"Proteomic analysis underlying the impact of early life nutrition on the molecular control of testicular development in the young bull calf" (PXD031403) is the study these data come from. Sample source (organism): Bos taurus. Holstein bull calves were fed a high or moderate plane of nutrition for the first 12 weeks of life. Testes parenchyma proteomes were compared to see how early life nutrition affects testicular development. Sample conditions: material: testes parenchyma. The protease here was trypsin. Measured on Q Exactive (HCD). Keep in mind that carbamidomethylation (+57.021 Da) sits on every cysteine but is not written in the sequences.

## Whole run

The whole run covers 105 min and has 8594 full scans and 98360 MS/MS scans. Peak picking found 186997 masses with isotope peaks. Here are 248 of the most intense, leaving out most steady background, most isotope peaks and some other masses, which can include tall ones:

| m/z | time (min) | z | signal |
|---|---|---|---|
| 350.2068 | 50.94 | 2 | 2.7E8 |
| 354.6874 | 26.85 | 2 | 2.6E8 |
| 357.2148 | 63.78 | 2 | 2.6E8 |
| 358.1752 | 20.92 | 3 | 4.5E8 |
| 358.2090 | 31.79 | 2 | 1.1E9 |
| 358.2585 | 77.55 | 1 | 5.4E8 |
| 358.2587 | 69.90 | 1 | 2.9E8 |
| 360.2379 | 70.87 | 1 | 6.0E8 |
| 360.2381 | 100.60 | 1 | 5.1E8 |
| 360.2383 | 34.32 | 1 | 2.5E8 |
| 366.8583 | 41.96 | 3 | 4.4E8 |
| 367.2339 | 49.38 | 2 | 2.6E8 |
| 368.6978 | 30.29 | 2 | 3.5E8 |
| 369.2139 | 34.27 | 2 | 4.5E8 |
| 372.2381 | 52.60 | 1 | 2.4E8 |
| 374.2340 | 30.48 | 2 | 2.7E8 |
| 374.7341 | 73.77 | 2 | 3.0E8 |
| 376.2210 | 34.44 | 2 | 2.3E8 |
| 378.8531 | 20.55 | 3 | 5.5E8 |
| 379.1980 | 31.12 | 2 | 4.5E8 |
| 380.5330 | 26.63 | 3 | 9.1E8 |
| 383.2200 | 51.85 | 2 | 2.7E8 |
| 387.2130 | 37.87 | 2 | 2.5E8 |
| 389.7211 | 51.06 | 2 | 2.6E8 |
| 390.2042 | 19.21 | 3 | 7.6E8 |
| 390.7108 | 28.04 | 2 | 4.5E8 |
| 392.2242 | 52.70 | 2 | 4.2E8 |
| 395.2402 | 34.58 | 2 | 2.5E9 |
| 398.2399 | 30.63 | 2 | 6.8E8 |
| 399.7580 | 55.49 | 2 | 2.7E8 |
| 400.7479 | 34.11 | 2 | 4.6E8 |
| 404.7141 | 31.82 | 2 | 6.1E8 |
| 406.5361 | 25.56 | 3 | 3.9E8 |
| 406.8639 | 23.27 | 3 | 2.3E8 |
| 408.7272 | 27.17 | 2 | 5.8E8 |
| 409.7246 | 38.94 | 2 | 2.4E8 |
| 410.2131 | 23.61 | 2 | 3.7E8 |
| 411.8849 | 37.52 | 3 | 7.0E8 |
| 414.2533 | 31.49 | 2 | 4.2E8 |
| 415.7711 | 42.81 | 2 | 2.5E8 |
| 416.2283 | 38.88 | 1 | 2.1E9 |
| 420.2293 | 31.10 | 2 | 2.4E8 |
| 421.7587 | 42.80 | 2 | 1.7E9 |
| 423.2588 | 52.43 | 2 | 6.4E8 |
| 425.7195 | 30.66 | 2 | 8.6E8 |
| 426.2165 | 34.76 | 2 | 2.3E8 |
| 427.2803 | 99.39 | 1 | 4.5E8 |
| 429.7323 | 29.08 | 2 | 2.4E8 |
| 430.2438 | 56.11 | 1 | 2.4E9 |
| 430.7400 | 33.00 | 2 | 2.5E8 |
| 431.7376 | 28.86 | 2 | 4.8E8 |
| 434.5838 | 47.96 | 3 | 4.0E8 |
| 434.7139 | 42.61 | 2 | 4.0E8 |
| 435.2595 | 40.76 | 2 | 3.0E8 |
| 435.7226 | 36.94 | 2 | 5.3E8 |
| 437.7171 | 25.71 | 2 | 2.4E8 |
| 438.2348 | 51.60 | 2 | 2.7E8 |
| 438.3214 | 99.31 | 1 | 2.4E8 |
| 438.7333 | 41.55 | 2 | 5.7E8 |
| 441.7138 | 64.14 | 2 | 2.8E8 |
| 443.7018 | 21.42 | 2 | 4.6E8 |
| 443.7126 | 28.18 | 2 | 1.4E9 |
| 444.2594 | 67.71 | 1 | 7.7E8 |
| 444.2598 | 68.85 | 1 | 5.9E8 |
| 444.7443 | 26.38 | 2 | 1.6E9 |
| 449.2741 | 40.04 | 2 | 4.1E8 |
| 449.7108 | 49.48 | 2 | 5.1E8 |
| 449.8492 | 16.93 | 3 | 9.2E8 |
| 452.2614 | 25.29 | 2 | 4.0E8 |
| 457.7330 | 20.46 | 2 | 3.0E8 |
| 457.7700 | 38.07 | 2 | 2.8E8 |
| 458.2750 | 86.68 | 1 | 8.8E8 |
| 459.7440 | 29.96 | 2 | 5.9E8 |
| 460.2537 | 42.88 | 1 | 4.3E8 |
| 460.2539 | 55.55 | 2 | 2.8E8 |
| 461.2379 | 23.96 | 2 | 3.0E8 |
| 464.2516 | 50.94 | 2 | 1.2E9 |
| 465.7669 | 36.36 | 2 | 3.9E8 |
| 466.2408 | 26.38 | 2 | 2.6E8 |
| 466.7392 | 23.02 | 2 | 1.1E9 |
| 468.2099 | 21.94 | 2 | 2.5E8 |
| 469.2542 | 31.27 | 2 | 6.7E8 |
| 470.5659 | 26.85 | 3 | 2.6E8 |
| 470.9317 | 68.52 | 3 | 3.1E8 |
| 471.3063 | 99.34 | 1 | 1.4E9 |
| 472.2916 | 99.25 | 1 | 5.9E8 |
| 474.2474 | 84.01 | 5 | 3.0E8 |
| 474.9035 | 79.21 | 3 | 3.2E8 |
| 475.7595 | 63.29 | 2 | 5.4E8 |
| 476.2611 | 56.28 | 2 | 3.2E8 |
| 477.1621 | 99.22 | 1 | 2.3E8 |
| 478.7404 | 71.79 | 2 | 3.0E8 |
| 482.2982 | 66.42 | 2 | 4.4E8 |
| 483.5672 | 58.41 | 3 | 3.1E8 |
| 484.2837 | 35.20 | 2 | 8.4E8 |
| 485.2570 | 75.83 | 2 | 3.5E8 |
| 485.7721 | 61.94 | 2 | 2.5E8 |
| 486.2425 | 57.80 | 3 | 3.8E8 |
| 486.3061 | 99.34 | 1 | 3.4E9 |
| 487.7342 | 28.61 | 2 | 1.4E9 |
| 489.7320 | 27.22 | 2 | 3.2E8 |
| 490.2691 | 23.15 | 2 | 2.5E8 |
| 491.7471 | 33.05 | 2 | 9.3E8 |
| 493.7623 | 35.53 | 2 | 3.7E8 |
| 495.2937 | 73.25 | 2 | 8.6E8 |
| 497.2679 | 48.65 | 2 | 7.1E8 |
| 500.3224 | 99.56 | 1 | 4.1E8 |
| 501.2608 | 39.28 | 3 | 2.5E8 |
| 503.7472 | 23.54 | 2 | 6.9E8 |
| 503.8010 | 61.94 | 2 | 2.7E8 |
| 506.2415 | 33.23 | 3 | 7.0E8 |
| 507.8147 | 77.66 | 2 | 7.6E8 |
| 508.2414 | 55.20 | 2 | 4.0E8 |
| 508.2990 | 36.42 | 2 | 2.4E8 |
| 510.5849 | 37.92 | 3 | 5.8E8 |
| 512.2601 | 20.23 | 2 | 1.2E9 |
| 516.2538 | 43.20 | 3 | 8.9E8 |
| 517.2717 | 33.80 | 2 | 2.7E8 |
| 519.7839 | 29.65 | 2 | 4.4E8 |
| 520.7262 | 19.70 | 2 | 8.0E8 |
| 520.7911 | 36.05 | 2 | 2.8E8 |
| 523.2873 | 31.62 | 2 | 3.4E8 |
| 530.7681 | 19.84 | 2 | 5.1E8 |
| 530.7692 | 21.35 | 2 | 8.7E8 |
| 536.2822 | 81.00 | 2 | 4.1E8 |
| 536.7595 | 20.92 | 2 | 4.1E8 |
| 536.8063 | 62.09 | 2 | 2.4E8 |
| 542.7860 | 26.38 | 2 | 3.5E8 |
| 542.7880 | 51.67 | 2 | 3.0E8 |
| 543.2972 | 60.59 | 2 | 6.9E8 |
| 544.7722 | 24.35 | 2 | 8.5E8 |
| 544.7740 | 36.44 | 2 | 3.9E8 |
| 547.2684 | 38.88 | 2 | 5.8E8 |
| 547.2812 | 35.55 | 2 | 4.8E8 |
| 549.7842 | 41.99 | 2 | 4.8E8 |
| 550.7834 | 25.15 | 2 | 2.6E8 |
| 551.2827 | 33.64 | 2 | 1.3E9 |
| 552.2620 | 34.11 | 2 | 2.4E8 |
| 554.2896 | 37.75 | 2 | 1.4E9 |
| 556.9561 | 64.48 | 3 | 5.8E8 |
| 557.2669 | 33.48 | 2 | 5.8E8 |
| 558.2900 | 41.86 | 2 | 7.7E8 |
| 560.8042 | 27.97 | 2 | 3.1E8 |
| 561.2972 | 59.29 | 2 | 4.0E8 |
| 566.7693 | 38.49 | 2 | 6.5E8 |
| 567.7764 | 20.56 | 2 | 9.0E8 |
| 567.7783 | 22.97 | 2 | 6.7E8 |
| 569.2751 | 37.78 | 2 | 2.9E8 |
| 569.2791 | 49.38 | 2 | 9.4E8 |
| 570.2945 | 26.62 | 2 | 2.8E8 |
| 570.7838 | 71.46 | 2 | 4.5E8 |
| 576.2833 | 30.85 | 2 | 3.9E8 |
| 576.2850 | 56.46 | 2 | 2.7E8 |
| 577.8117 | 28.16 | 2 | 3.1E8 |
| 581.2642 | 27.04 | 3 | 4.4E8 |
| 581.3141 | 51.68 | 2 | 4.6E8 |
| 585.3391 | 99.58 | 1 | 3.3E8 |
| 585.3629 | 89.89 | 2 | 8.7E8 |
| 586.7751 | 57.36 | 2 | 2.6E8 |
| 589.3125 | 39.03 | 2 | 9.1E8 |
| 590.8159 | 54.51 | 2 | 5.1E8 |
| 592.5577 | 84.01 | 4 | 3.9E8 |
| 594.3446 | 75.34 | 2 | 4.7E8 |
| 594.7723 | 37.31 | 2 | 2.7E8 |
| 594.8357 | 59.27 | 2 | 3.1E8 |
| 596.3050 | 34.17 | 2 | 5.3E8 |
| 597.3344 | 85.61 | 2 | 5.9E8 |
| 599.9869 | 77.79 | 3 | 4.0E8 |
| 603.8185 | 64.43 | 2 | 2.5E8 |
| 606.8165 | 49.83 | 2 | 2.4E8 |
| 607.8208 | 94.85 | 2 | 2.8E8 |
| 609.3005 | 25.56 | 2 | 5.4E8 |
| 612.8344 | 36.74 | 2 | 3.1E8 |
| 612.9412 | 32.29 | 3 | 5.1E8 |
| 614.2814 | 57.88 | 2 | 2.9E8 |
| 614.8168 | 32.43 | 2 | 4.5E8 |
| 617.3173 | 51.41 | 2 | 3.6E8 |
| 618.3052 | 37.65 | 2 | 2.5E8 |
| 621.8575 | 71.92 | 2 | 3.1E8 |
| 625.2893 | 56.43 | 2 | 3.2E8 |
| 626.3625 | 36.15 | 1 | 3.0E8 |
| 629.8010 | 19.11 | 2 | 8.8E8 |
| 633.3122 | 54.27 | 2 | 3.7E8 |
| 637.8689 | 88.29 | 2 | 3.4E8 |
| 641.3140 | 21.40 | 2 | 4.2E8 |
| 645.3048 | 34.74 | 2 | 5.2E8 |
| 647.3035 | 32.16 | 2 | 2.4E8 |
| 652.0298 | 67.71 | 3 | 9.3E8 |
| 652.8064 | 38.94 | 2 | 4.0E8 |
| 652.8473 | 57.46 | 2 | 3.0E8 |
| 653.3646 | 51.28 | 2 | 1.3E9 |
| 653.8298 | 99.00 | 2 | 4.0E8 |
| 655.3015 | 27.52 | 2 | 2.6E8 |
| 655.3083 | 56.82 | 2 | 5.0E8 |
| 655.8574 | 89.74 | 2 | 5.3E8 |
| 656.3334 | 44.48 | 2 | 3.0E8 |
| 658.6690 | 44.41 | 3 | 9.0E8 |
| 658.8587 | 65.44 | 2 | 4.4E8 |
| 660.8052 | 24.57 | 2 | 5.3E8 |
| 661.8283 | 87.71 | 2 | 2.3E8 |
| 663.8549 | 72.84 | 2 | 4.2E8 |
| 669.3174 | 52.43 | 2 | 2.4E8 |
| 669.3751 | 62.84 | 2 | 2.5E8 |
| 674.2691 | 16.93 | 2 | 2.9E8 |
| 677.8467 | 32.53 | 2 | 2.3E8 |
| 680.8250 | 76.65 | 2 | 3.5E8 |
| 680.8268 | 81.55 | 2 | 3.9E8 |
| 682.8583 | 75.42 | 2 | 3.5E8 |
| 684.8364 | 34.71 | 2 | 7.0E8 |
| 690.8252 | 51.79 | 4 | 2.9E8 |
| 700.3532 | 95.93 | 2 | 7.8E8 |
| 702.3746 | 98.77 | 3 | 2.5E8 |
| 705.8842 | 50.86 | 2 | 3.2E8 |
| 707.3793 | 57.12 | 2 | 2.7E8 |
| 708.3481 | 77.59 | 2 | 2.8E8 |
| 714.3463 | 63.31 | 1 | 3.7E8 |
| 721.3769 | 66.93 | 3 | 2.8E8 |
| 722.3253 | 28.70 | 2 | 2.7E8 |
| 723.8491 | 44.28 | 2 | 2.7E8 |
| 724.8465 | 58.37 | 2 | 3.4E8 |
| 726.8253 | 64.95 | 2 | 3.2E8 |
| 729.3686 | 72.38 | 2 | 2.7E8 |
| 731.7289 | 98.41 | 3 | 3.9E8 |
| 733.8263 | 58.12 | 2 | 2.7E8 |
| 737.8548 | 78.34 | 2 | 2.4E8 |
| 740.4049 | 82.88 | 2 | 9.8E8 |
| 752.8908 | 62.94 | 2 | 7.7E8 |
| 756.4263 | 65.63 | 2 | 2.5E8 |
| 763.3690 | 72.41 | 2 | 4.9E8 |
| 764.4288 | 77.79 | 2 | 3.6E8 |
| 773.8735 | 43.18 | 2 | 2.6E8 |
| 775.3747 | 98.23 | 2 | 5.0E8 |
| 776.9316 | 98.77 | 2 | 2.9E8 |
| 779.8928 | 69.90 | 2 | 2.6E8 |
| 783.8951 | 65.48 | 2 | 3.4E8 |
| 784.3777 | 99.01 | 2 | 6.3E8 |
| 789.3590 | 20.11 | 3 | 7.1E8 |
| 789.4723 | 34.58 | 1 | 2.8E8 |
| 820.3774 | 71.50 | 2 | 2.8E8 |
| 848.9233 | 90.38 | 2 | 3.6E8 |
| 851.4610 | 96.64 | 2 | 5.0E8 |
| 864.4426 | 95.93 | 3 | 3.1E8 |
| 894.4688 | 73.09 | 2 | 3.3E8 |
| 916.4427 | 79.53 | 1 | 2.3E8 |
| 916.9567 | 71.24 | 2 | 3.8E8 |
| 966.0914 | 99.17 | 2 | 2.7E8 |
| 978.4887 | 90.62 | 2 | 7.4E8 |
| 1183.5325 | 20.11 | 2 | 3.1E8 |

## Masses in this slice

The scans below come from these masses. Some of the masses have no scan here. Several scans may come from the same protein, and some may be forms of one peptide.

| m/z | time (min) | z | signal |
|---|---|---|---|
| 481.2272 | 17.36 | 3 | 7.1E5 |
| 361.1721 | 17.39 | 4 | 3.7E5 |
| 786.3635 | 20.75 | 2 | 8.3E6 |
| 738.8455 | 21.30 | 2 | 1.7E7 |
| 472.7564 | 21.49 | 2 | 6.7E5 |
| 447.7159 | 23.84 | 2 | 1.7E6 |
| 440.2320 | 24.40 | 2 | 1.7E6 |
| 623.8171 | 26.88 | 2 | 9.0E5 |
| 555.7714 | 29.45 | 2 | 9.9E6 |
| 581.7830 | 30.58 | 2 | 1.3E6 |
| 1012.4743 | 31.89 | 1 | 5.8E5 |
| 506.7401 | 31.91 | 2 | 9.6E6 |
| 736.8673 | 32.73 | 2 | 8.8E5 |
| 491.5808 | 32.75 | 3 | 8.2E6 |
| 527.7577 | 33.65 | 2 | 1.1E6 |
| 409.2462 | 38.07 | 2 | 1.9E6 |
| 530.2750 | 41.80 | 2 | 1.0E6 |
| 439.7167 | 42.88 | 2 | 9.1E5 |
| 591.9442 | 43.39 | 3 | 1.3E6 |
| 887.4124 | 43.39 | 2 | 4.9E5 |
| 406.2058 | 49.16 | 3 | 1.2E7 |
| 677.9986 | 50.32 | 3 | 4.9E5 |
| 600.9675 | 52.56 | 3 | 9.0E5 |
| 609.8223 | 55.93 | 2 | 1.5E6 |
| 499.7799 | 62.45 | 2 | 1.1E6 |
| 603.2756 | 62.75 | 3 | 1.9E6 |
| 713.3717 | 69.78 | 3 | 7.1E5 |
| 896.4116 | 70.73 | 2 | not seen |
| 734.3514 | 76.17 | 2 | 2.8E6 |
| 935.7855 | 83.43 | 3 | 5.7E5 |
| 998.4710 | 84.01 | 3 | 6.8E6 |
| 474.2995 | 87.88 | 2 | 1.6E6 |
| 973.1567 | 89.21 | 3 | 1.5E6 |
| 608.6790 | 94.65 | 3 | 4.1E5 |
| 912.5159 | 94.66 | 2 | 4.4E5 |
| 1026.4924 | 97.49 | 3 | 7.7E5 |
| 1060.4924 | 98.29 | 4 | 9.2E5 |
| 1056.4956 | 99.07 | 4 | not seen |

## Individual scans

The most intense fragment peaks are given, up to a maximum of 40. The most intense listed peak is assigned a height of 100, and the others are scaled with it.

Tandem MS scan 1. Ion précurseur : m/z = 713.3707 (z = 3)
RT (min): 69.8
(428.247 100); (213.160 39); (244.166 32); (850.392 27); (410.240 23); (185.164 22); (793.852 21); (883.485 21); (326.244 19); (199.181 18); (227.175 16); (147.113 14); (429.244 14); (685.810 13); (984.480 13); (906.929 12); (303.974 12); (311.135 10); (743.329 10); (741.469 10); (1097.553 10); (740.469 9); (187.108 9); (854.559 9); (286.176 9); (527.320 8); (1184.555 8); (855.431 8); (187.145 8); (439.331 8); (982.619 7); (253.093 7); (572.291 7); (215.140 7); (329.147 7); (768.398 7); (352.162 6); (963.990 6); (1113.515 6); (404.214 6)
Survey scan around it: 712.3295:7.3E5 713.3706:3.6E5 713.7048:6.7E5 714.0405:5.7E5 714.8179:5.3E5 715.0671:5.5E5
Best hit: VLIIITDGEATDEHNIDAAK (prob. 99%)
What each peak is:
* 147.11 = y1+
* 185.16 = a2+
* 213.16 = b2+
* 326.24 = b3+
* 404.21 = y4+
* 439.33 = b4+
* 685.81 = y13++
* 743.33 = y14++
* 768.40 = y7+
* 793.85 = y15++
* 850.39 = y16++
* 906.93 = y17++
* 1113.52 = y10+
* 1184.56 = y11+

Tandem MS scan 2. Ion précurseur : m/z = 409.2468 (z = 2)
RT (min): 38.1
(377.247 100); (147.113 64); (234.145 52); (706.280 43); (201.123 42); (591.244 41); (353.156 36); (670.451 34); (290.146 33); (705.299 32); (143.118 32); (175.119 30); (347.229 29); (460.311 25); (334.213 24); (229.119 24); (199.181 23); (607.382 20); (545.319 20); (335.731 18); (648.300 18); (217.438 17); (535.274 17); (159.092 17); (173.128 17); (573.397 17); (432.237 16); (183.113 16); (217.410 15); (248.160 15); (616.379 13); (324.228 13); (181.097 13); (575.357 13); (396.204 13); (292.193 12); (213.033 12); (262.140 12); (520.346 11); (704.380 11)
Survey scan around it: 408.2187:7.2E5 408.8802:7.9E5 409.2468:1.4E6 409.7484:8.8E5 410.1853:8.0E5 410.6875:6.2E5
Best hit: M[Oxidation]PILISK (prob. 99%)
What each peak is:
* 147.11 = y1+
* 181.10 = b2-CH4SO+
* 234.15 = y2+
* 324.23 = int(PIL)
* 335.73 = y6++
* 347.23 = y3+
* 377.25 = precursor-CH4SO++
* 460.31 = y4+
* 520.35 = b5-CH4SO+
* 573.40 = y5+
* 607.38 = b6-CH4SO+
* 670.45 = y6+

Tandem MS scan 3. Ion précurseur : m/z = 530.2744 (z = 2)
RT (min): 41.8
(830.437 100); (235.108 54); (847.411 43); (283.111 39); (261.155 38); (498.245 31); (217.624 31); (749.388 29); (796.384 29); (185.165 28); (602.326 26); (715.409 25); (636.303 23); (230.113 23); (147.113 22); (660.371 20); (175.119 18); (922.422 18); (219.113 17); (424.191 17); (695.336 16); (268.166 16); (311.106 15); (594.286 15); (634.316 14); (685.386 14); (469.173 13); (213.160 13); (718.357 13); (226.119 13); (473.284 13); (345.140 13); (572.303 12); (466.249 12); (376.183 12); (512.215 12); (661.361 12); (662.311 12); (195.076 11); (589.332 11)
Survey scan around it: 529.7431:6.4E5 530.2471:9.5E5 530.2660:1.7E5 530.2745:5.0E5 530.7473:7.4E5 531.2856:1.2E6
Best hit: TQDLENALR (prob. 99%)
What each peak is:
* 175.12 = y1+
* 230.11 = b2+
* 345.14 = b3+
* 473.28 = y4+
* 602.33 = y5+
* 715.41 = y6+
* 830.44 = y7+
Likely also present: M[Oxidation]YLM[Oxidation]LDNK, charge 2, m/z 530.25; its peaks: y1+ 147.11, y2+ 261.16, b2+ 311.11, y3+ 376.18, b3+ 424.19, y5+ 636.30, y6+ 749.39

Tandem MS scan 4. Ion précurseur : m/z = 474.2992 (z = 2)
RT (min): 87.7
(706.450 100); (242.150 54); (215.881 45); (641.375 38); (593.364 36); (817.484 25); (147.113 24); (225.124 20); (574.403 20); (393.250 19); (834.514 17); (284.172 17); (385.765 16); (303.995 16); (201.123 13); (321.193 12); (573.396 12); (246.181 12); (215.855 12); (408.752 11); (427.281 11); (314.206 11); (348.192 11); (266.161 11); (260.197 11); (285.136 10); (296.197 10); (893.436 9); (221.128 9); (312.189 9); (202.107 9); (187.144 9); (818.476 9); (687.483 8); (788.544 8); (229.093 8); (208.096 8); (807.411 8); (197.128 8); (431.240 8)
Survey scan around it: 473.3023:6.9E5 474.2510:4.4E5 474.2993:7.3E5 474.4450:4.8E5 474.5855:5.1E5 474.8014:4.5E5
Best hit: LQLSLFVK (prob. 99%)
What each peak is:
* 147.11 = y1+
* 201.12 = int(LS)
* 225.12 = b2-NH3+
* 242.15 = b2+
* 246.18 = y2+
* 296.20 = int(LSL-H2O)
* 314.21 = int(LSL)
* 348.19 = int(SLF)
* 393.25 = y3+
* 408.75 = y7-H2O++
* 593.36 = y5+
* 706.45 = y6+
* 817.48 = y7-NH3+
* 834.51 = y7+

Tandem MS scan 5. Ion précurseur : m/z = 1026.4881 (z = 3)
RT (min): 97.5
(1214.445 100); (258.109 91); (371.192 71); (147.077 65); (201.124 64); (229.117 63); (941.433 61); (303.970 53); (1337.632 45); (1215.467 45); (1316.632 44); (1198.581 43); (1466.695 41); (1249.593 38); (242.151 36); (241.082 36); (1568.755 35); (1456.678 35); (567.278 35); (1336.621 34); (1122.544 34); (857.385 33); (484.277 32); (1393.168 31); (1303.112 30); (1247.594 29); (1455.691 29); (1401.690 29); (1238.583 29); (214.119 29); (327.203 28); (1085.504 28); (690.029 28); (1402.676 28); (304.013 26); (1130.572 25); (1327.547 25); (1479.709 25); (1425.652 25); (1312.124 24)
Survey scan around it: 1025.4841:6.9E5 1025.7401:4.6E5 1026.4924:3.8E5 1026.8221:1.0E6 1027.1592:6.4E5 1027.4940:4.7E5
Best hit: EVVQELIDEYHAATRPDYISWGTQEQ (prob. 60%)
What each peak is:
* 147.08 = y1+
* 201.12 = a2+
* 229.12 = b2+
* 258.11 = y2-H2O+
* 327.20 = int(VVQ)
* 371.19 = int(QEL)
* 484.28 = int(QELI)
* 567.28 = b5-H2O+
* 1238.58 = y21-NH3++
* 1249.59 = b21-H2O++
* 1303.11 = y22-NH3++
* 1337.63 = b23++
* 1393.17 = b24-NH3++
* 1401.69 = b24++
* 1479.71 = y12+

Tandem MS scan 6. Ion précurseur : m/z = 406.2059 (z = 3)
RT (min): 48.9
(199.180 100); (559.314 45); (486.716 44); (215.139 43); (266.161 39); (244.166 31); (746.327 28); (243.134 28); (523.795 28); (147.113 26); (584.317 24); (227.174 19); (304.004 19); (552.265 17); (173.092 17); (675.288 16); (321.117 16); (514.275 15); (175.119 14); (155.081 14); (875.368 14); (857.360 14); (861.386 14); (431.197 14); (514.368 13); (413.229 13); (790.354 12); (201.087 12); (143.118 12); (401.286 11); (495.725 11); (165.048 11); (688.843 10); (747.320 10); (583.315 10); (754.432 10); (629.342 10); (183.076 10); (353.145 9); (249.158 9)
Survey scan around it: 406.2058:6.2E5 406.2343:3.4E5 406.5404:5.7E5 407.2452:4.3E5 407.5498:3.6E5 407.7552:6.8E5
Best hit: ILEAWEANDR (prob. 90%)
What each peak is:
* 175.12 = y1+
* 199.18 = a2+
* 227.17 = b2+
* 431.20 = y7++
* 486.72 = y8-H2O++
* 495.73 = y8++
* 552.27 = y9++
* 790.35 = y6+
* 861.39 = y7+

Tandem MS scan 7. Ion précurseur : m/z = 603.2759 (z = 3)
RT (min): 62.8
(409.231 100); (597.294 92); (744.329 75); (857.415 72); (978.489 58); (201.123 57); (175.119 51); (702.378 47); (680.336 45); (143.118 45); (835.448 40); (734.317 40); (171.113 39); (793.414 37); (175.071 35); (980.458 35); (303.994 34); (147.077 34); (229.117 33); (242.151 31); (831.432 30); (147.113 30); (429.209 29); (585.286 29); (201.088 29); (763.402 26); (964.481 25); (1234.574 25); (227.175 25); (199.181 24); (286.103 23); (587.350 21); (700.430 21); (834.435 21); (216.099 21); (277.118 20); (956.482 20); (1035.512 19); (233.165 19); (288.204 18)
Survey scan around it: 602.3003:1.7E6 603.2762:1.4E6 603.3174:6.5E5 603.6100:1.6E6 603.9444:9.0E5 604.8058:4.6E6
Best hit: SSENGVDYVIM[Oxidation]GMPHR (prob. 98%)
What each peak is:
* 147.08 = a2+
* 175.07 = b2+
* 175.12 = y1+
* 286.10 = b3-H2O+
* 409.23 = y3+
* 429.21 = y7++
* 597.29 = y5+
* 744.33 = y6+
* 793.41 = y7-CH4SO+
* 857.42 = y7+
* 956.48 = y8+
* 1234.57 = y10+

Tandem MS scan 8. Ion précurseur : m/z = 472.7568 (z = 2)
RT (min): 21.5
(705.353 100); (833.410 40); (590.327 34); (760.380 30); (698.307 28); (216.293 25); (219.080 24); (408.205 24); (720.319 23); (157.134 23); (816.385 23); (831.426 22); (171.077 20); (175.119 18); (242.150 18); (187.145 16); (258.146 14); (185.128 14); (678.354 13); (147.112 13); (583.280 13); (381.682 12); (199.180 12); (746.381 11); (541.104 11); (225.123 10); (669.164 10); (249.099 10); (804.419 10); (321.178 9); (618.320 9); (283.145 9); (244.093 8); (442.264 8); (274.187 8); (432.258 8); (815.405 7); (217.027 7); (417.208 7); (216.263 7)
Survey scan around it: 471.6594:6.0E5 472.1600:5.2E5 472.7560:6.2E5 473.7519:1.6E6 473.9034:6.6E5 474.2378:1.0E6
Best hit: LANEQIEK (prob. 90%)
What each peak is:
* 147.11 = y1+
* 157.13 = a2+
* 185.13 = b2+
* 258.15 = y2-H2O+
* 760.38 = y6+
* 831.43 = y7+

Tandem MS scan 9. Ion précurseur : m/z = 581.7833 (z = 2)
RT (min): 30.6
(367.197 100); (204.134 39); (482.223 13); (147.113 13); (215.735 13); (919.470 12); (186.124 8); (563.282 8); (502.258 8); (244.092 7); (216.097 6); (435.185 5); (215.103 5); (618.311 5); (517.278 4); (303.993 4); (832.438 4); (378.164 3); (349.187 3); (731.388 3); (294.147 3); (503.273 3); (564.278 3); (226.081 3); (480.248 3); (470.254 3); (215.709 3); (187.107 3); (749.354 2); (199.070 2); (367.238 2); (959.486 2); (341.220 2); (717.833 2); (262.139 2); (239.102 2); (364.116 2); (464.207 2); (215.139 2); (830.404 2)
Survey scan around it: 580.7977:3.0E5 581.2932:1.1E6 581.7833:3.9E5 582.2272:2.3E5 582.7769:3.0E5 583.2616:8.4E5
Best hit: NESTIDQIDK (prob. 99%)
What each peak is:
* 147.11 = y1+
* 216.10 = a2+
* 226.08 = b2-H2O+
* 244.09 = b2+
* 262.14 = y2+
* 618.31 = y5+
* 731.39 = y6+
* 832.44 = y7+
* 919.47 = y8+

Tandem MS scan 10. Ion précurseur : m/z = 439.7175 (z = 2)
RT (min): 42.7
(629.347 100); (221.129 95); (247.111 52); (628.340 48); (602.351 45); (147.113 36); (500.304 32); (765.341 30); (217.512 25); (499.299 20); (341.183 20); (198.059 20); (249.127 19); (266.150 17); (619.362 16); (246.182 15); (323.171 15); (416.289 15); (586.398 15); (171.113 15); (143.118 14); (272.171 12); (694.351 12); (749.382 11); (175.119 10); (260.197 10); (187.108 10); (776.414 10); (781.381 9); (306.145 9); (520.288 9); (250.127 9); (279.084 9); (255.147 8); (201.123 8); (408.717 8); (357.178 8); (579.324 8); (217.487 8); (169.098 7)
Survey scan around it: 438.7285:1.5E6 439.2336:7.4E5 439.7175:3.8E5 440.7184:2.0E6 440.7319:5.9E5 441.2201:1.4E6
Best hit: LGMDDLSK (prob. 90%)
What each peak is:
* 143.12 = a2+
* 147.11 = y1+
* 171.11 = b2+
* 765.34 = y7+

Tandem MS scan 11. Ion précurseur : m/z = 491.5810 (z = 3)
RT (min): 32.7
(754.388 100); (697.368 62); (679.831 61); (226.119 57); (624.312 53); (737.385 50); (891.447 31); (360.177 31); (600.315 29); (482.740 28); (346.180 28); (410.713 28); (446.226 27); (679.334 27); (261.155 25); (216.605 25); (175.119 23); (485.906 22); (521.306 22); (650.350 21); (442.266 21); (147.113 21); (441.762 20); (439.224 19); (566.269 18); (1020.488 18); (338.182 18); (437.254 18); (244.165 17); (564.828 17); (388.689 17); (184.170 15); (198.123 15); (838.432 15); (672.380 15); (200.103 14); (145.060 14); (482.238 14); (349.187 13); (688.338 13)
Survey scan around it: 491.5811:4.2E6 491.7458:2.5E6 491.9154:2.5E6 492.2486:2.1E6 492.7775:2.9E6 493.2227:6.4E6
Best hit: PQVQEHGPYVYR (prob. 99%)
What each peak is:
* 175.12 = y1+
* 198.12 = a2+
* 226.12 = b2+
* 338.18 = y2+
* 349.19 = y5++
* 360.18 = b6++
* 388.69 = b7++
* 437.25 = y3+
* 446.23 = y7++
* 485.91 = precursor-NH3+++
* 566.27 = y9-NH3++
* 600.32 = y4+
* 624.31 = y10++
* 679.33 = y11-H2O++
* 679.83 = y11-NH3++
* 688.34 = y11++
* 697.37 = y5+
* 754.39 = y6+
* 891.45 = y7+
* 1020.49 = y8+

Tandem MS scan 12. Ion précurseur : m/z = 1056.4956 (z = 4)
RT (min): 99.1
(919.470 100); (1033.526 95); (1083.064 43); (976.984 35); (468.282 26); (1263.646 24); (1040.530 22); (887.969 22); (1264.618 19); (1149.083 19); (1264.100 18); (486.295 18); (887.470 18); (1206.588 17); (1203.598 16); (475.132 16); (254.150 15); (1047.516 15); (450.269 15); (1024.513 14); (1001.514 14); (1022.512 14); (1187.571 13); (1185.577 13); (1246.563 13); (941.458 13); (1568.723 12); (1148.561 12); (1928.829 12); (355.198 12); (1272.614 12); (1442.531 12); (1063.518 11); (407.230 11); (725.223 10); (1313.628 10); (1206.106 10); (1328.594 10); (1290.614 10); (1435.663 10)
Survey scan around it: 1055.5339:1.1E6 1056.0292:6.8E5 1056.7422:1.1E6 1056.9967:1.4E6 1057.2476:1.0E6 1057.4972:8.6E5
Best hit: LGTITPDGADVYSYDEDDMVLDPNLAEHLSHFGIDM[Oxidation]LK (prob. 90%)
What each peak is:
* 254.15 = b3-H2O+
* 407.23 = y3+
* 468.28 = b5-H2O+
* 475.13 = int(DEDD)
* 486.30 = b5+
* 887.47 = y16-CH4SO++
* 887.97 = y16-CH4SO++ isotope
* 919.47 = y16++
* 941.46 = b10+
* 976.98 = y17++
* 1022.51 = b11-H2O+
* 1024.51 = y18-H2O++
* 1033.53 = y18++
* 1040.53 = b11+
* 1063.52 = y9+
* 1083.06 = y19++
* 1148.56 = y20++
* 1185.58 = b12-H2O+
* 1203.60 = b12+
* 1206.11 = y21++
* 1246.56 = y33+++
* 1272.61 = b13-H2O+
* 1290.61 = b13+
* 1435.66 = b14-H2O+
* 1568.72 = b15+

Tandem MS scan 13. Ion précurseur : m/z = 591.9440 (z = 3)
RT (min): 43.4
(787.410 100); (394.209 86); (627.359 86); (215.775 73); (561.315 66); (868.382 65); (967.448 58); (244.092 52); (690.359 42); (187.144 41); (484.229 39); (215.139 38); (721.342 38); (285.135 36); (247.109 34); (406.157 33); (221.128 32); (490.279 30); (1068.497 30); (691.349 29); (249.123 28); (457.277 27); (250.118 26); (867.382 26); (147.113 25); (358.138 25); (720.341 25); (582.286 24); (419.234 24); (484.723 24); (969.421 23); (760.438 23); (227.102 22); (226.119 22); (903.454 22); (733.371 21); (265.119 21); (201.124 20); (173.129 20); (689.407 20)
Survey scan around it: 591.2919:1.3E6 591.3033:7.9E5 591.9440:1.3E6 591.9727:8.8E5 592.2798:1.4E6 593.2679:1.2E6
Best hit: FHPESQSSSPEAAFPR (prob. 90%)
What each peak is:
* 285.14 = b2+
* 394.21 = y7++
* 490.28 = y4+
* 561.32 = y5+
* 690.36 = y6+
* 787.41 = y7+

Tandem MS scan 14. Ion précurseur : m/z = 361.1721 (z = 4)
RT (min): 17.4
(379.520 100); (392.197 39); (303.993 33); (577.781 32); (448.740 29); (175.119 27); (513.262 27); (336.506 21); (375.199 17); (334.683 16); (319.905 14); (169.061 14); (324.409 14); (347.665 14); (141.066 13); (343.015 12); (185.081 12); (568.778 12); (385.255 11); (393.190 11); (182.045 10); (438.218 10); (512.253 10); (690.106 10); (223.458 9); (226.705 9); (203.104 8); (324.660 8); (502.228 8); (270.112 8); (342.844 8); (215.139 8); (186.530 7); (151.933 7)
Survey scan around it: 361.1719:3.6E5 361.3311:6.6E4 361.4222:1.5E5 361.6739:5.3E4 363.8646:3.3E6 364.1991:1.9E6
Best hit: EGTEEIDRHAER (prob. 99%)
What each peak is:
* 169.06 = b2-H2O+
* 175.12 = y1+
* 223.46 = y5+++
* 270.11 = b3-H2O+
* 334.68 = y5++
* 375.20 = y3+
* 392.20 = y6++
* 438.22 = y11+++
* 448.74 = y7++
* 512.25 = y4+
* 513.26 = y8++
* 568.78 = y9-H2O++
* 577.78 = y9++

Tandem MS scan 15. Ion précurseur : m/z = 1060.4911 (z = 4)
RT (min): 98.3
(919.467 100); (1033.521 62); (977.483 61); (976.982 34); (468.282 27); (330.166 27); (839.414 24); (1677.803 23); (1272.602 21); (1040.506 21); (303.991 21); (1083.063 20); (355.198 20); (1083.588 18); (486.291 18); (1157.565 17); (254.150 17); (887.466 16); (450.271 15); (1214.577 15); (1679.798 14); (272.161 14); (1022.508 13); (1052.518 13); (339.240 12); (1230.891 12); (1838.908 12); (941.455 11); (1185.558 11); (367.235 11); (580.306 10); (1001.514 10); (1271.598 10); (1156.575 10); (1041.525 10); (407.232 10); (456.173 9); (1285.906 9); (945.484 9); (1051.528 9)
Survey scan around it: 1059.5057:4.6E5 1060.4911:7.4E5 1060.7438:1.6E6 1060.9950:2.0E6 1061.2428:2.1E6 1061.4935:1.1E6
Compared with scan 12, this peptide measures about 15.98 Da heavier. Recurring here: scan 12's b5+, b10+, y3+, y16++, y17++, y18++ and y19++. Shifted by that mass, divided by the ion's charge: scan 12's y20++ to 1156.58.
Best hit: LGTITPDGADVYSYDEDDM[Oxidation]VLDPNLAEHLSHFGIDM[Oxidation]LK (prob. 90%)
What each peak is:
* 254.15 = b3-H2O+
* 272.16 = b3+
* 367.24 = b4-H2O+
* 407.23 = y3+
* 456.17 = int(PDGAD)
* 468.28 = b5-H2O+
* 486.29 = b5+
* 887.47 = y16-CH4SO++
* 919.47 = y16++
* 941.46 = b10+
* 976.98 = y17++
* 977.48 = y17++ isotope
* 1022.51 = b11-H2O+
* 1033.52 = y18++
* 1083.06 = y19++
* 1156.58 = y20++
* 1271.60 = y22++
* 1272.60 = b13-H2O+

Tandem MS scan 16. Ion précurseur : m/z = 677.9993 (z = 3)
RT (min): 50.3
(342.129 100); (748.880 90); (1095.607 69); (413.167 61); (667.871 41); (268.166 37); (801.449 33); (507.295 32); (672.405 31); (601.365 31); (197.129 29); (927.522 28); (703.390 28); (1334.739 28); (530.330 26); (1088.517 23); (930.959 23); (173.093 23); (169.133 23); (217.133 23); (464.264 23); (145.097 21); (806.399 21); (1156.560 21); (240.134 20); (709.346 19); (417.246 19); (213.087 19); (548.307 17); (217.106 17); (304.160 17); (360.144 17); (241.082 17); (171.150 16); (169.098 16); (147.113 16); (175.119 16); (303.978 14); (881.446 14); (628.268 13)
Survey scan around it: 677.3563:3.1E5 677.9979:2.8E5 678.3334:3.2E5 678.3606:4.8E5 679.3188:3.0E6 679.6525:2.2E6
Best hit: TAFTDPPERVPEAVCSQK (prob. 60%)
What each peak is:
* 145.10 = a2+
* 147.11 = y1+
* 173.09 = b2+
* 748.88 = y13++
* 806.40 = y14++
* 1156.56 = y10-NH3+

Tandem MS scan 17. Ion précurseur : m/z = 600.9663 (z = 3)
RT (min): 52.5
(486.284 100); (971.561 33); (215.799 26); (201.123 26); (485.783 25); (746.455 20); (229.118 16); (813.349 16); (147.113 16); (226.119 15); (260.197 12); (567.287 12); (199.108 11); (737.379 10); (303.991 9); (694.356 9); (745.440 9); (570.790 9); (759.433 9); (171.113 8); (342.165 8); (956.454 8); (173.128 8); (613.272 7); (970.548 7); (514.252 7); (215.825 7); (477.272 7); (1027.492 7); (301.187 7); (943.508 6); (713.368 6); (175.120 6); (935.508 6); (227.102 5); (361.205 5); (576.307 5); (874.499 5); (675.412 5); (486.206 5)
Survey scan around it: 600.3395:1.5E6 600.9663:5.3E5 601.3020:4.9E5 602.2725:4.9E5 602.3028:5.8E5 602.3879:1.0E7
Best hit: TPESFVLANEHNTSVR (prob. 90%)
What each peak is:
* 171.11 = a2+
* 175.12 = y1+
* 199.11 = b2+
* 514.25 = y9++
* 567.29 = y15+++
* 570.79 = y10++
* 576.31 = y5+
* 713.37 = y6+
* 737.38 = y13++
* 956.45 = y8+
* 1027.49 = y9+

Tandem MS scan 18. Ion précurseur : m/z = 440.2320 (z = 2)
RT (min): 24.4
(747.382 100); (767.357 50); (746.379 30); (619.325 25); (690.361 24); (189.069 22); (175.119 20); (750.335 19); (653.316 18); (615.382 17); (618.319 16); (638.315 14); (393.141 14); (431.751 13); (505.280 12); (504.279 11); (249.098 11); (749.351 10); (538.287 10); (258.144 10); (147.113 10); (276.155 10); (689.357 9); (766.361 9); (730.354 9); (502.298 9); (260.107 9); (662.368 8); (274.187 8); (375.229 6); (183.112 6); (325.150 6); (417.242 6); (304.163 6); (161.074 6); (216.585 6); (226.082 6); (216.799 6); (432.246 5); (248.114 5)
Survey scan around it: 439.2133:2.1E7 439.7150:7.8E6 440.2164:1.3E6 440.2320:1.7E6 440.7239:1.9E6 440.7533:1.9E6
Best hit: IQEAFGSK (prob. 85%)
What each peak is:
* 147.11 = y1+
* 638.32 = y6+
* 749.35 = y7-NH3+
* 766.36 = y7+
Likely also present: MGANSLER, charge 2, m/z 439.21; its peaks: y1+ 175.12, b2+ 189.07, b3+ 260.11, y2+ 304.16, y4+ 504.28, y5+ 618.32, y6+ 689.36, y7+ 746.38

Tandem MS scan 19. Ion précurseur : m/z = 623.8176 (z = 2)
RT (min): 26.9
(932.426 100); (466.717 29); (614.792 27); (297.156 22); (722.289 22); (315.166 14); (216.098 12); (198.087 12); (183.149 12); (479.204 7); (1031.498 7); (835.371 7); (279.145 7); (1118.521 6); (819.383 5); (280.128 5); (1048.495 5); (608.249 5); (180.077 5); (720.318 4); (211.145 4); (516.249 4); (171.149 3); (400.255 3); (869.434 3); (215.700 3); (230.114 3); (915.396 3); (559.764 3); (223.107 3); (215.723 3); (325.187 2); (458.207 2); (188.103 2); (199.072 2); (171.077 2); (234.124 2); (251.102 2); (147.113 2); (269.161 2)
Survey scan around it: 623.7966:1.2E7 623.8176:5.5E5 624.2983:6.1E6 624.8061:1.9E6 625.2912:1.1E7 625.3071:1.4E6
Best hit: VVTQVEEASER (prob. 90%)
What each peak is:
* 171.15 = a2+
* 720.32 = y6+
* 819.38 = y7+
* 1048.50 = y9+
Likely also present: QSVPINESCGR, charge 2, m/z 623.80; its peaks: b2+ 216.10, b3+ 315.17, y4+ 479.20, y5+ 608.25, y6+ 722.29, y7+ 835.37, y8+ 932.43, y9+ 1031.50, y10+ 1118.52

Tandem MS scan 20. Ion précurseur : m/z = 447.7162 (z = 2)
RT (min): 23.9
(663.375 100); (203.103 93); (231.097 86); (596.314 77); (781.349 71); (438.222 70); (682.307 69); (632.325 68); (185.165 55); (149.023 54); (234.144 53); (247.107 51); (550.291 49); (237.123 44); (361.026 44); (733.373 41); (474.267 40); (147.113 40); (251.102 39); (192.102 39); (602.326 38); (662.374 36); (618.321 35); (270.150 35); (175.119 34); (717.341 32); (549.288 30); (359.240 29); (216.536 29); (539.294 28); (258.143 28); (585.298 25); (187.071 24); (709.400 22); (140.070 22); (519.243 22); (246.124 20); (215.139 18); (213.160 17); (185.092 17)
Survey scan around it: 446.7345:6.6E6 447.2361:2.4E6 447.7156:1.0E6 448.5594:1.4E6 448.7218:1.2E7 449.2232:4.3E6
Best hit: LGM[Oxidation]DDLSK (prob. 90%)
What each peak is:
* 147.11 = y1+
* 234.14 = y2+
* 717.34 = y7-CH4SO+
* 781.35 = y7+

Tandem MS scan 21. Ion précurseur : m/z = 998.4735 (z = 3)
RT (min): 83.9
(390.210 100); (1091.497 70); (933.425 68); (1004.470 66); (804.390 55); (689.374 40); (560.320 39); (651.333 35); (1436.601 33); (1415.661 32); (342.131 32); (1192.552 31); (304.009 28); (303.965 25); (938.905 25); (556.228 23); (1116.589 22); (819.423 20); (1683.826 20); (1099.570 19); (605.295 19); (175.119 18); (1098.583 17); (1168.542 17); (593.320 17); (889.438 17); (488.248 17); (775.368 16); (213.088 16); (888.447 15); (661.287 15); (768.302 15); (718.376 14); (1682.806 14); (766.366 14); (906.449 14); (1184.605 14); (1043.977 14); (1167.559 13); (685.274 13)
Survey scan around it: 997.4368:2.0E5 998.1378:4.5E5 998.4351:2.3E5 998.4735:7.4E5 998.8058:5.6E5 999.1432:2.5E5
Best hit: VLDNYLTSPLPDEVDETSAEDEGISQR as its M+1 isotope (prob. 90%)
What each peak is:
* 175.12 = y1+
* 213.09 = int(PD)
* 342.13 = int(PDE)
* 390.21 = y3+
* 556.23 = int(PDEVD)
* 560.32 = y5+
* 605.30 = b5+
* 651.33 = int(PLPDEV)
* 661.29 = y12++
* 718.38 = b6+
* 804.39 = y7+
* 819.42 = b7+
* 888.45 = b8-H2O+
* 889.44 = b8-NH3+
* 906.45 = b8+
* 933.43 = y8+
* 938.91 = y17++
* 1004.47 = y9+
* 1043.98 = y19++
* 1091.50 = y10+
* 1098.58 = b10-H2O+
* 1099.57 = b10-NH3+
* 1116.59 = b10+
* 1192.55 = y11+
* 1436.60 = y13+

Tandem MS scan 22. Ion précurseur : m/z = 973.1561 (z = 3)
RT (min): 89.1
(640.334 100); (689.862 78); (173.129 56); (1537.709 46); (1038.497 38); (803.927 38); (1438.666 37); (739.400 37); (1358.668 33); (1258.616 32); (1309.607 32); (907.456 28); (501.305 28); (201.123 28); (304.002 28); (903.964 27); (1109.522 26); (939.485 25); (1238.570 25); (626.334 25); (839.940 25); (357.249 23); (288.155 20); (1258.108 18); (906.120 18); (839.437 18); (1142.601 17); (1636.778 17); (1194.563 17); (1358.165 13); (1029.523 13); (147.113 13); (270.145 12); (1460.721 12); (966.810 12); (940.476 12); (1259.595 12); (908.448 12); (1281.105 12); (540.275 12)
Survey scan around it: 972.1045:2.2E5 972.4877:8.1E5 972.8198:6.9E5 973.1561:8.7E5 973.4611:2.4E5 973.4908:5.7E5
Best hit: unassigned

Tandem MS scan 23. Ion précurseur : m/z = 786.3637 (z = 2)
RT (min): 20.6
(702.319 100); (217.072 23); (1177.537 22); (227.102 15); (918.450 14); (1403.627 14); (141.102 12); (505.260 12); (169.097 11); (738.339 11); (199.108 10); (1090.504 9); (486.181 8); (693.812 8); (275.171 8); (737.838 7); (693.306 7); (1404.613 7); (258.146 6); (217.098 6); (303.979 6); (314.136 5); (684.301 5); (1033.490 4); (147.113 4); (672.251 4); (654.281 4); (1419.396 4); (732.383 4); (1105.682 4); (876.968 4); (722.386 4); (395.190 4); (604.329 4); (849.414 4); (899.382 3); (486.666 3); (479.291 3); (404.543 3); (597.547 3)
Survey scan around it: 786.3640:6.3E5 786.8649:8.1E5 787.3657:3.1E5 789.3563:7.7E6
Best hit: PAPESGDGEQVTEQK (prob. 99%)
What each peak is:
* 141.10 = a2+
* 147.11 = y1+
* 169.10 = b2+
* 199.11 = int(PE-CO)
* 227.10 = int(PE)
* 258.15 = y2-NH3+
* 275.17 = y2+
* 314.14 = int(PES)
* 395.19 = b4+
* 486.18 = int(PESGD)
* 505.26 = y4+
* 604.33 = y5+
* 654.28 = b7+
* 693.31 = y13-H2O++
* 693.81 = y13-NH3++
* 702.32 = y13++
* 732.38 = y6+
* 737.84 = y14++
* 738.34 = y14++ isotope
* 918.45 = y8+
* 1033.49 = y9+
* 1090.50 = y10+
* 1177.54 = y11+
* 1403.63 = y13+

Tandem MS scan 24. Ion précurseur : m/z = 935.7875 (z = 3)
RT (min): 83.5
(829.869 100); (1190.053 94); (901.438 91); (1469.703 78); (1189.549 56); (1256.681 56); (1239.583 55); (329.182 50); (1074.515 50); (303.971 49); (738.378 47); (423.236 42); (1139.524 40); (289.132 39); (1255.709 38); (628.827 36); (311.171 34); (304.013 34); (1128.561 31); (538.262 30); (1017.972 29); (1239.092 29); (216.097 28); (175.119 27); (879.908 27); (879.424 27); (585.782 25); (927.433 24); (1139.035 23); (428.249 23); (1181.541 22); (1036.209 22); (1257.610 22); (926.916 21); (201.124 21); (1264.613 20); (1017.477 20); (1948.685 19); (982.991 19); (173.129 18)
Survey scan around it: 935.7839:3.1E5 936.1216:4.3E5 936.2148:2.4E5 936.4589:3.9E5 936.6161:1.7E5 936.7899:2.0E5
Best hit: LSQVTENYLCKPEDNIYSIDFTR (prob. 99%)
What each peak is:
* 173.13 = a2+
* 175.12 = y1+
* 201.12 = b2+
* 216.10 = int(SQ)
* 289.13 = int(CK)
* 311.17 = b3-H2O+
* 329.18 = b3+
* 423.24 = y3+
* 428.25 = b4+
* 538.26 = y4+
* 738.38 = y6+
* 879.42 = y14++
* 901.44 = y7+
* 927.43 = y15-NH3++
* 1017.48 = y16++
* 1017.97 = y16++ isotope
* 1074.52 = y17++
* 1128.56 = y9+
* 1139.04 = y18++
* 1189.55 = y19++
* 1190.05 = y19++ isotope
* 1239.09 = y20++
* 1239.58 = y20++ isotope
* 1469.70 = y12+

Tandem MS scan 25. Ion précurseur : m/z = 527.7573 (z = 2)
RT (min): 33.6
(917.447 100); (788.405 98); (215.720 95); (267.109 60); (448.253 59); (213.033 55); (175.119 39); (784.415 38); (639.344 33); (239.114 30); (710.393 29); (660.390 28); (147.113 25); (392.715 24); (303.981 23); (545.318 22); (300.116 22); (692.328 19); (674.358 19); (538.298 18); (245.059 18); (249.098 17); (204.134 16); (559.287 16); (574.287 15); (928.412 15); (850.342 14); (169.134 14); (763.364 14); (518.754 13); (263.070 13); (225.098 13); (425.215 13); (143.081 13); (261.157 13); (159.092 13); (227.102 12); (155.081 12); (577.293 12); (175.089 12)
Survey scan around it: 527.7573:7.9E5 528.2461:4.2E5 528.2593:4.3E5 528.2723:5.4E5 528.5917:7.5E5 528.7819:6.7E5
Best hit: HENEALWR (prob. 99%)
What each peak is:
* 159.09 = imm. W
* 175.12 = y1+
* 239.11 = a2+
* 249.10 = b2-H2O+
* 267.11 = b2+
* 518.75 = precursor-H2O++
* 545.32 = y4+
* 674.36 = y5+
* 788.41 = y6+
* 917.45 = y7+

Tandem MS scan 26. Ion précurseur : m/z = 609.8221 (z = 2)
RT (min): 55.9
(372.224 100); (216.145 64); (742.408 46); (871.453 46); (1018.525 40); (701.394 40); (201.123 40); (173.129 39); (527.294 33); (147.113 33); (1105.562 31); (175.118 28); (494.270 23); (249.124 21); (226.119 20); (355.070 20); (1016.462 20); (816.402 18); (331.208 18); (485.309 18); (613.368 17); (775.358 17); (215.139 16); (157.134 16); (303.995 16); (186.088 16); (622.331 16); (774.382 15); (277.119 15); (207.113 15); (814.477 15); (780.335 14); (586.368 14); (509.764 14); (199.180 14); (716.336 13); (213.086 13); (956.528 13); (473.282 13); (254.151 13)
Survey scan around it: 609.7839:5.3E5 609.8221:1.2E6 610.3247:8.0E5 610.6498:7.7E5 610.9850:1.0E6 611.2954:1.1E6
Best hit: LSFEEQLPQK (prob. 99%)
What each peak is:
* 147.11 = y1+
* 173.13 = a2+
* 201.12 = b2+
* 226.12 = int(PQ)
* 249.12 = int(FE-CO)
* 277.12 = int(FE)
* 372.22 = y3+
* 485.31 = y4+
* 509.76 = y8++
* 613.37 = y5+
* 742.41 = y6+
* 871.45 = y7+
* 1018.53 = y8+
* 1105.56 = y9+

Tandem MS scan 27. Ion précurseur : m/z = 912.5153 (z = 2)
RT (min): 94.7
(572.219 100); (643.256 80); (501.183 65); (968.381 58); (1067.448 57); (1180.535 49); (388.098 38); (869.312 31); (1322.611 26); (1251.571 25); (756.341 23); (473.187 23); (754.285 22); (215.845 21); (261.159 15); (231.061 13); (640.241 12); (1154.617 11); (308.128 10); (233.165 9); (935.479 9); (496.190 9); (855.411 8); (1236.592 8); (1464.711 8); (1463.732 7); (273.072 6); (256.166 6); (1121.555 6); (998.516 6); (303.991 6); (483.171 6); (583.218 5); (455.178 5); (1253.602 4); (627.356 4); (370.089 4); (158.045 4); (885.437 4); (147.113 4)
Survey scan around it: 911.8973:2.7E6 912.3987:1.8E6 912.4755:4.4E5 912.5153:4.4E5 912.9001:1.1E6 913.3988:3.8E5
Best hit: AAILTTVGVLEEPLGNAR (prob. 90%)
What each peak is:
* 256.17 = b3+
* 627.36 = y6+
* 885.44 = y8+
* 998.52 = y9+
* 1154.62 = y11+

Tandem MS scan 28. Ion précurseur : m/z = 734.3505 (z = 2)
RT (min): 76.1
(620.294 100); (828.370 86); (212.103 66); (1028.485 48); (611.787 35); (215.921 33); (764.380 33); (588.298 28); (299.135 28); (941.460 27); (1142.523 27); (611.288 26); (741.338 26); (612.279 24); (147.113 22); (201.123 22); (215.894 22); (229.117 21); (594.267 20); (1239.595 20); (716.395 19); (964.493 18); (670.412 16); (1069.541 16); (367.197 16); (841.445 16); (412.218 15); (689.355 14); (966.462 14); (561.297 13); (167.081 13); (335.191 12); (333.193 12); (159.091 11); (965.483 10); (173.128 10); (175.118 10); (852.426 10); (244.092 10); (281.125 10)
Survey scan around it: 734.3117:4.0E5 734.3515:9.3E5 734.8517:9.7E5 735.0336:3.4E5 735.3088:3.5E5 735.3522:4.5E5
Best hit: IDPNSLSFNM[Oxidation]WK (prob. 99%)
What each peak is:
* 147.11 = y1+
* 159.09 = imm. W
* 201.12 = a2+
* 212.10 = int(PN)
* 229.12 = b2+
* 281.13 = int(PNS-H2O)
* 299.14 = int(PNS)
* 333.19 = y2+
* 412.22 = int(PNSL)
* 588.30 = y10-CH4SO++
* 594.27 = y4+
* 611.29 = y10-H2O++
* 611.79 = y10-NH3++
* 620.29 = y10++
* 741.34 = y5+
* 828.37 = y6+
* 941.46 = y7+
* 964.49 = y8-CH4SO+
* 1028.49 = y8+
* 1142.52 = y9+
* 1239.60 = y10+

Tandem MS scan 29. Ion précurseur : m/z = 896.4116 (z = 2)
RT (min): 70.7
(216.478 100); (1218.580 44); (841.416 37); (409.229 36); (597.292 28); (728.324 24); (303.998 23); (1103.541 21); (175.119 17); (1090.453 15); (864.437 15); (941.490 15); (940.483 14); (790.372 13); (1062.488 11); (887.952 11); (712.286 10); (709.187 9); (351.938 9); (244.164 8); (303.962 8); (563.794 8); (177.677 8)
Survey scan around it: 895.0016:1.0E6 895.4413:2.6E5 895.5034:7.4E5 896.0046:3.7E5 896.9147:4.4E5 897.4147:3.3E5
Against scan 7, the neutral mass is about 16.00 Da lighter. The peaks in common include that scan's y1+, y3+ and y5+. Shifted by that mass: scan 7's y6+ to 728.32, y7+ to 841.42, y8+ to 940.48, y10+ to 1218.58.
Best hit: SSENGVDYVIMGMPHR (prob. 99%)
What each peak is:
* 175.12 = y1+
* 409.23 = y3+
* 597.29 = y5+
* 728.32 = y6+
* 841.42 = y7+
* 940.48 = y8+
* 941.49 = y8+ isotope
* 1103.54 = y9+
* 1218.58 = y10+

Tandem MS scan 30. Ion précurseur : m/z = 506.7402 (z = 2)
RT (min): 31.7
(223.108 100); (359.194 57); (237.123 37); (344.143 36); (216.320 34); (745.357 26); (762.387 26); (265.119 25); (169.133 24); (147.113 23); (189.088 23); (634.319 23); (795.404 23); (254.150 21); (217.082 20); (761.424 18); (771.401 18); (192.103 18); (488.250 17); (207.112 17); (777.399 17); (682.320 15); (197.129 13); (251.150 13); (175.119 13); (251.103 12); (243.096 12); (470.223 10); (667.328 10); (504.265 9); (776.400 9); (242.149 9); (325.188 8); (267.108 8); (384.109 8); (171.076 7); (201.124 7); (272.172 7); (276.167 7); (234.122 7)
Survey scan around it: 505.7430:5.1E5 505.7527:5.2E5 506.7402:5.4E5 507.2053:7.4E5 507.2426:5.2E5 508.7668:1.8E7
Best hit: SYQFQPDK (prob. 98%)
What each peak is:
* 147.11 = y1+
* 223.11 = a2+
* 251.10 = b2+
* 359.19 = y3+
* 470.22 = y4-NH3+
* 634.32 = y5+
* 745.36 = y6-NH3+
* 762.39 = y6+

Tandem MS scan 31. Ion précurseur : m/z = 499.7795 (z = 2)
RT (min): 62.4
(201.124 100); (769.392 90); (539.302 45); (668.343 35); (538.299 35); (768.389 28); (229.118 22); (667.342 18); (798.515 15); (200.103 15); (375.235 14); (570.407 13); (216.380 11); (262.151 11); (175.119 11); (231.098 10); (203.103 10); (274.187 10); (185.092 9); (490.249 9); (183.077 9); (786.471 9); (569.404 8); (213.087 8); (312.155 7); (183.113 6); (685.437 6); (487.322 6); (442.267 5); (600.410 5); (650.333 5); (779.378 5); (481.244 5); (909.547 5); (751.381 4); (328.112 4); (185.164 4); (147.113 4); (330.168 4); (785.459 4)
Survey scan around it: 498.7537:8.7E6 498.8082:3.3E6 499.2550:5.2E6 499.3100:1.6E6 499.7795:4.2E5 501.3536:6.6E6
Best hit: DPDALLAGVK (prob. 90%)
What each peak is:
* 147.11 = y1+
* 185.09 = a2+
* 213.09 = b2+
* 328.11 = b3+
* 442.27 = y9++
* 487.32 = y5+
* 600.41 = y6+
* 786.47 = y8+
Likely also present: DLTEYLSR, charge 2, m/z 498.75; its peaks: y1+ 175.12, b2+ 229.12, y2+ 262.15, b3+ 330.17, y3+ 375.24, y4+ 538.30, y5+ 667.34, y6+ 768.39

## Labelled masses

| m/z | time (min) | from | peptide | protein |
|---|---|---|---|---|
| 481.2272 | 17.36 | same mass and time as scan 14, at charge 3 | EGTEEIDRHAER | PRPF38B |
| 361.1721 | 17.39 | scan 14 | EGTEEIDRHAER | PRPF38B |
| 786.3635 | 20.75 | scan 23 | PAPESGDGEQVTEQK | USP5 |
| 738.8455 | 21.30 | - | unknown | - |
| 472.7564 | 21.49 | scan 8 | LANEQIEK | ANTXR2 |
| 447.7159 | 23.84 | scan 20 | LGM[Oxidation]DDLSK | PDS5B |
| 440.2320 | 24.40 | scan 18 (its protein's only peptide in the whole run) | IQEAFGSK | PLCXD2 (rests on one peptide) |
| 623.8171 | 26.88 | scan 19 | VVTQVEEASER | TRIM56 |
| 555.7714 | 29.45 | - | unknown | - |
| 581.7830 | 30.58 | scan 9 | NESTIDQIDK | PTPN12 |
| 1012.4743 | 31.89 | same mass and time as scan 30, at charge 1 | SYQFQPDK | SCARB1 |
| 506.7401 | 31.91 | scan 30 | SYQFQPDK | SCARB1 |
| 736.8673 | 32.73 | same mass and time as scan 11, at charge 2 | PQVQEHGPYVYR | SCARB1 |
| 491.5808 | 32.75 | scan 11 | PQVQEHGPYVYR | SCARB1 |
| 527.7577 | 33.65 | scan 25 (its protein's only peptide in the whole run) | HENEALWR | HSF1 (rests on one peptide) |
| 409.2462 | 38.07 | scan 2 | M[Oxidation]PILISK | SNTB1 |
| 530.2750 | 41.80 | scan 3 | TQDLENALR | LZTS1 |
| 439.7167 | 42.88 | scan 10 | LGMDDLSK | PDS5B |
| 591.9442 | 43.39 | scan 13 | FHPESQSSSPEAAFPR | ZNF280C |
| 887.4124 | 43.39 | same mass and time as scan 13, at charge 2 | FHPESQSSSPEAAFPR | ZNF280C |
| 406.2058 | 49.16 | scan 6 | ILEAWEANDR | PPP6R2 |
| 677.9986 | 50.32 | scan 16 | TAFTDPPERVPEAVCSQK (uncertain) | SNTB1, if the peptide is right |
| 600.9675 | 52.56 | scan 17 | TPESFVLANEHNTSVR | PTPN12 |
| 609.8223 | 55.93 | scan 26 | LSFEEQLPQK | TRIM56 |
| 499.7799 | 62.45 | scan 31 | DPDALLAGVK | ITGAL |
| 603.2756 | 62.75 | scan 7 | SSENGVDYVIM[Oxidation]GMPHR | OGDH |
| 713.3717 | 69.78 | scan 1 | VLIIITDGEATDEHNIDAAK | ITGAL |
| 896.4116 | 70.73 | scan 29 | SSENGVDYVIMGMPHR | OGDH |
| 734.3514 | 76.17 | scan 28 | IDPNSLSFNM[Oxidation]WK | SCARB1 |
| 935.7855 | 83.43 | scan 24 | LSQVTENYLCKPEDNIYSIDFTR | UNC119B |
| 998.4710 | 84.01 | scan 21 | VLDNYLTSPLPDEVDETSAEDEGISQR as its M+1 isotope | CLIC1 |
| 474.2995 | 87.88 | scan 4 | LQLSLFVK | SCARB1 |
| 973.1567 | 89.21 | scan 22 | unknown | - |
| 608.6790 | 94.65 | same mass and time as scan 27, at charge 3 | AAILTTVGVLEEPLGNAR | PPP6R2 |
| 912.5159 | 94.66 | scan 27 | AAILTTVGVLEEPLGNAR | PPP6R2 |
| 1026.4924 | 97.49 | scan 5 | EVVQELIDEYHAATRPDYISWGTQEQ (uncertain) | TUBG2, if the peptide is right |
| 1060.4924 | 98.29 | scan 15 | LGTITPDGADVYSYDEDDM[Oxidation]VLDPNLAEHLSHFGIDM[Oxidation]LK | USP5 |
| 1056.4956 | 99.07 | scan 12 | LGTITPDGADVYSYDEDDMVLDPNLAEHLSHFGIDM[Oxidation]LK | USP5 |

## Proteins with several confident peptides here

- Scans 1 and 31: 2 peptides of Integrin alpha-L (ITGAL, P61625). These scans cover residues 213-222 and 255-274 of its 1165 residues.
- Scans 4, 11, 28 and 30: 4 peptides of Scavenger receptor class B member 1 (SCARB1, O18824). These scans cover residues 46-57, 84-95, 118-125 and 388-395 of its 509 residues.
- Scans 6 and 27: 2 peptides of Protein phosphatase 6 regulatory subunit 2 (PPP6R2, G3X7E2). These scans cover residues 326-343 and 454-463 of its 925 residues.
- Scans 9 and 17: 2 peptides of protein-tyrosine-phosphatase (PTPN12, A0A3Q1M0B4). These scans cover residues 419-428 and 683-698 of its 782 residues.
- Scans 12, 15 and 23: 2 peptides of Ubiquitin carboxyl-terminal hydrolase (USP5, F1N3P2). These scans cover residues 248-285 and 392-406 of its 858 residues.
- Scans 19 and 26: 2 peptides of E3 ubiquitin-protein ligase TRIM56 (TRIM56, E1BD59). These scans cover residues 251-261 and 368-377 of its 732 residues.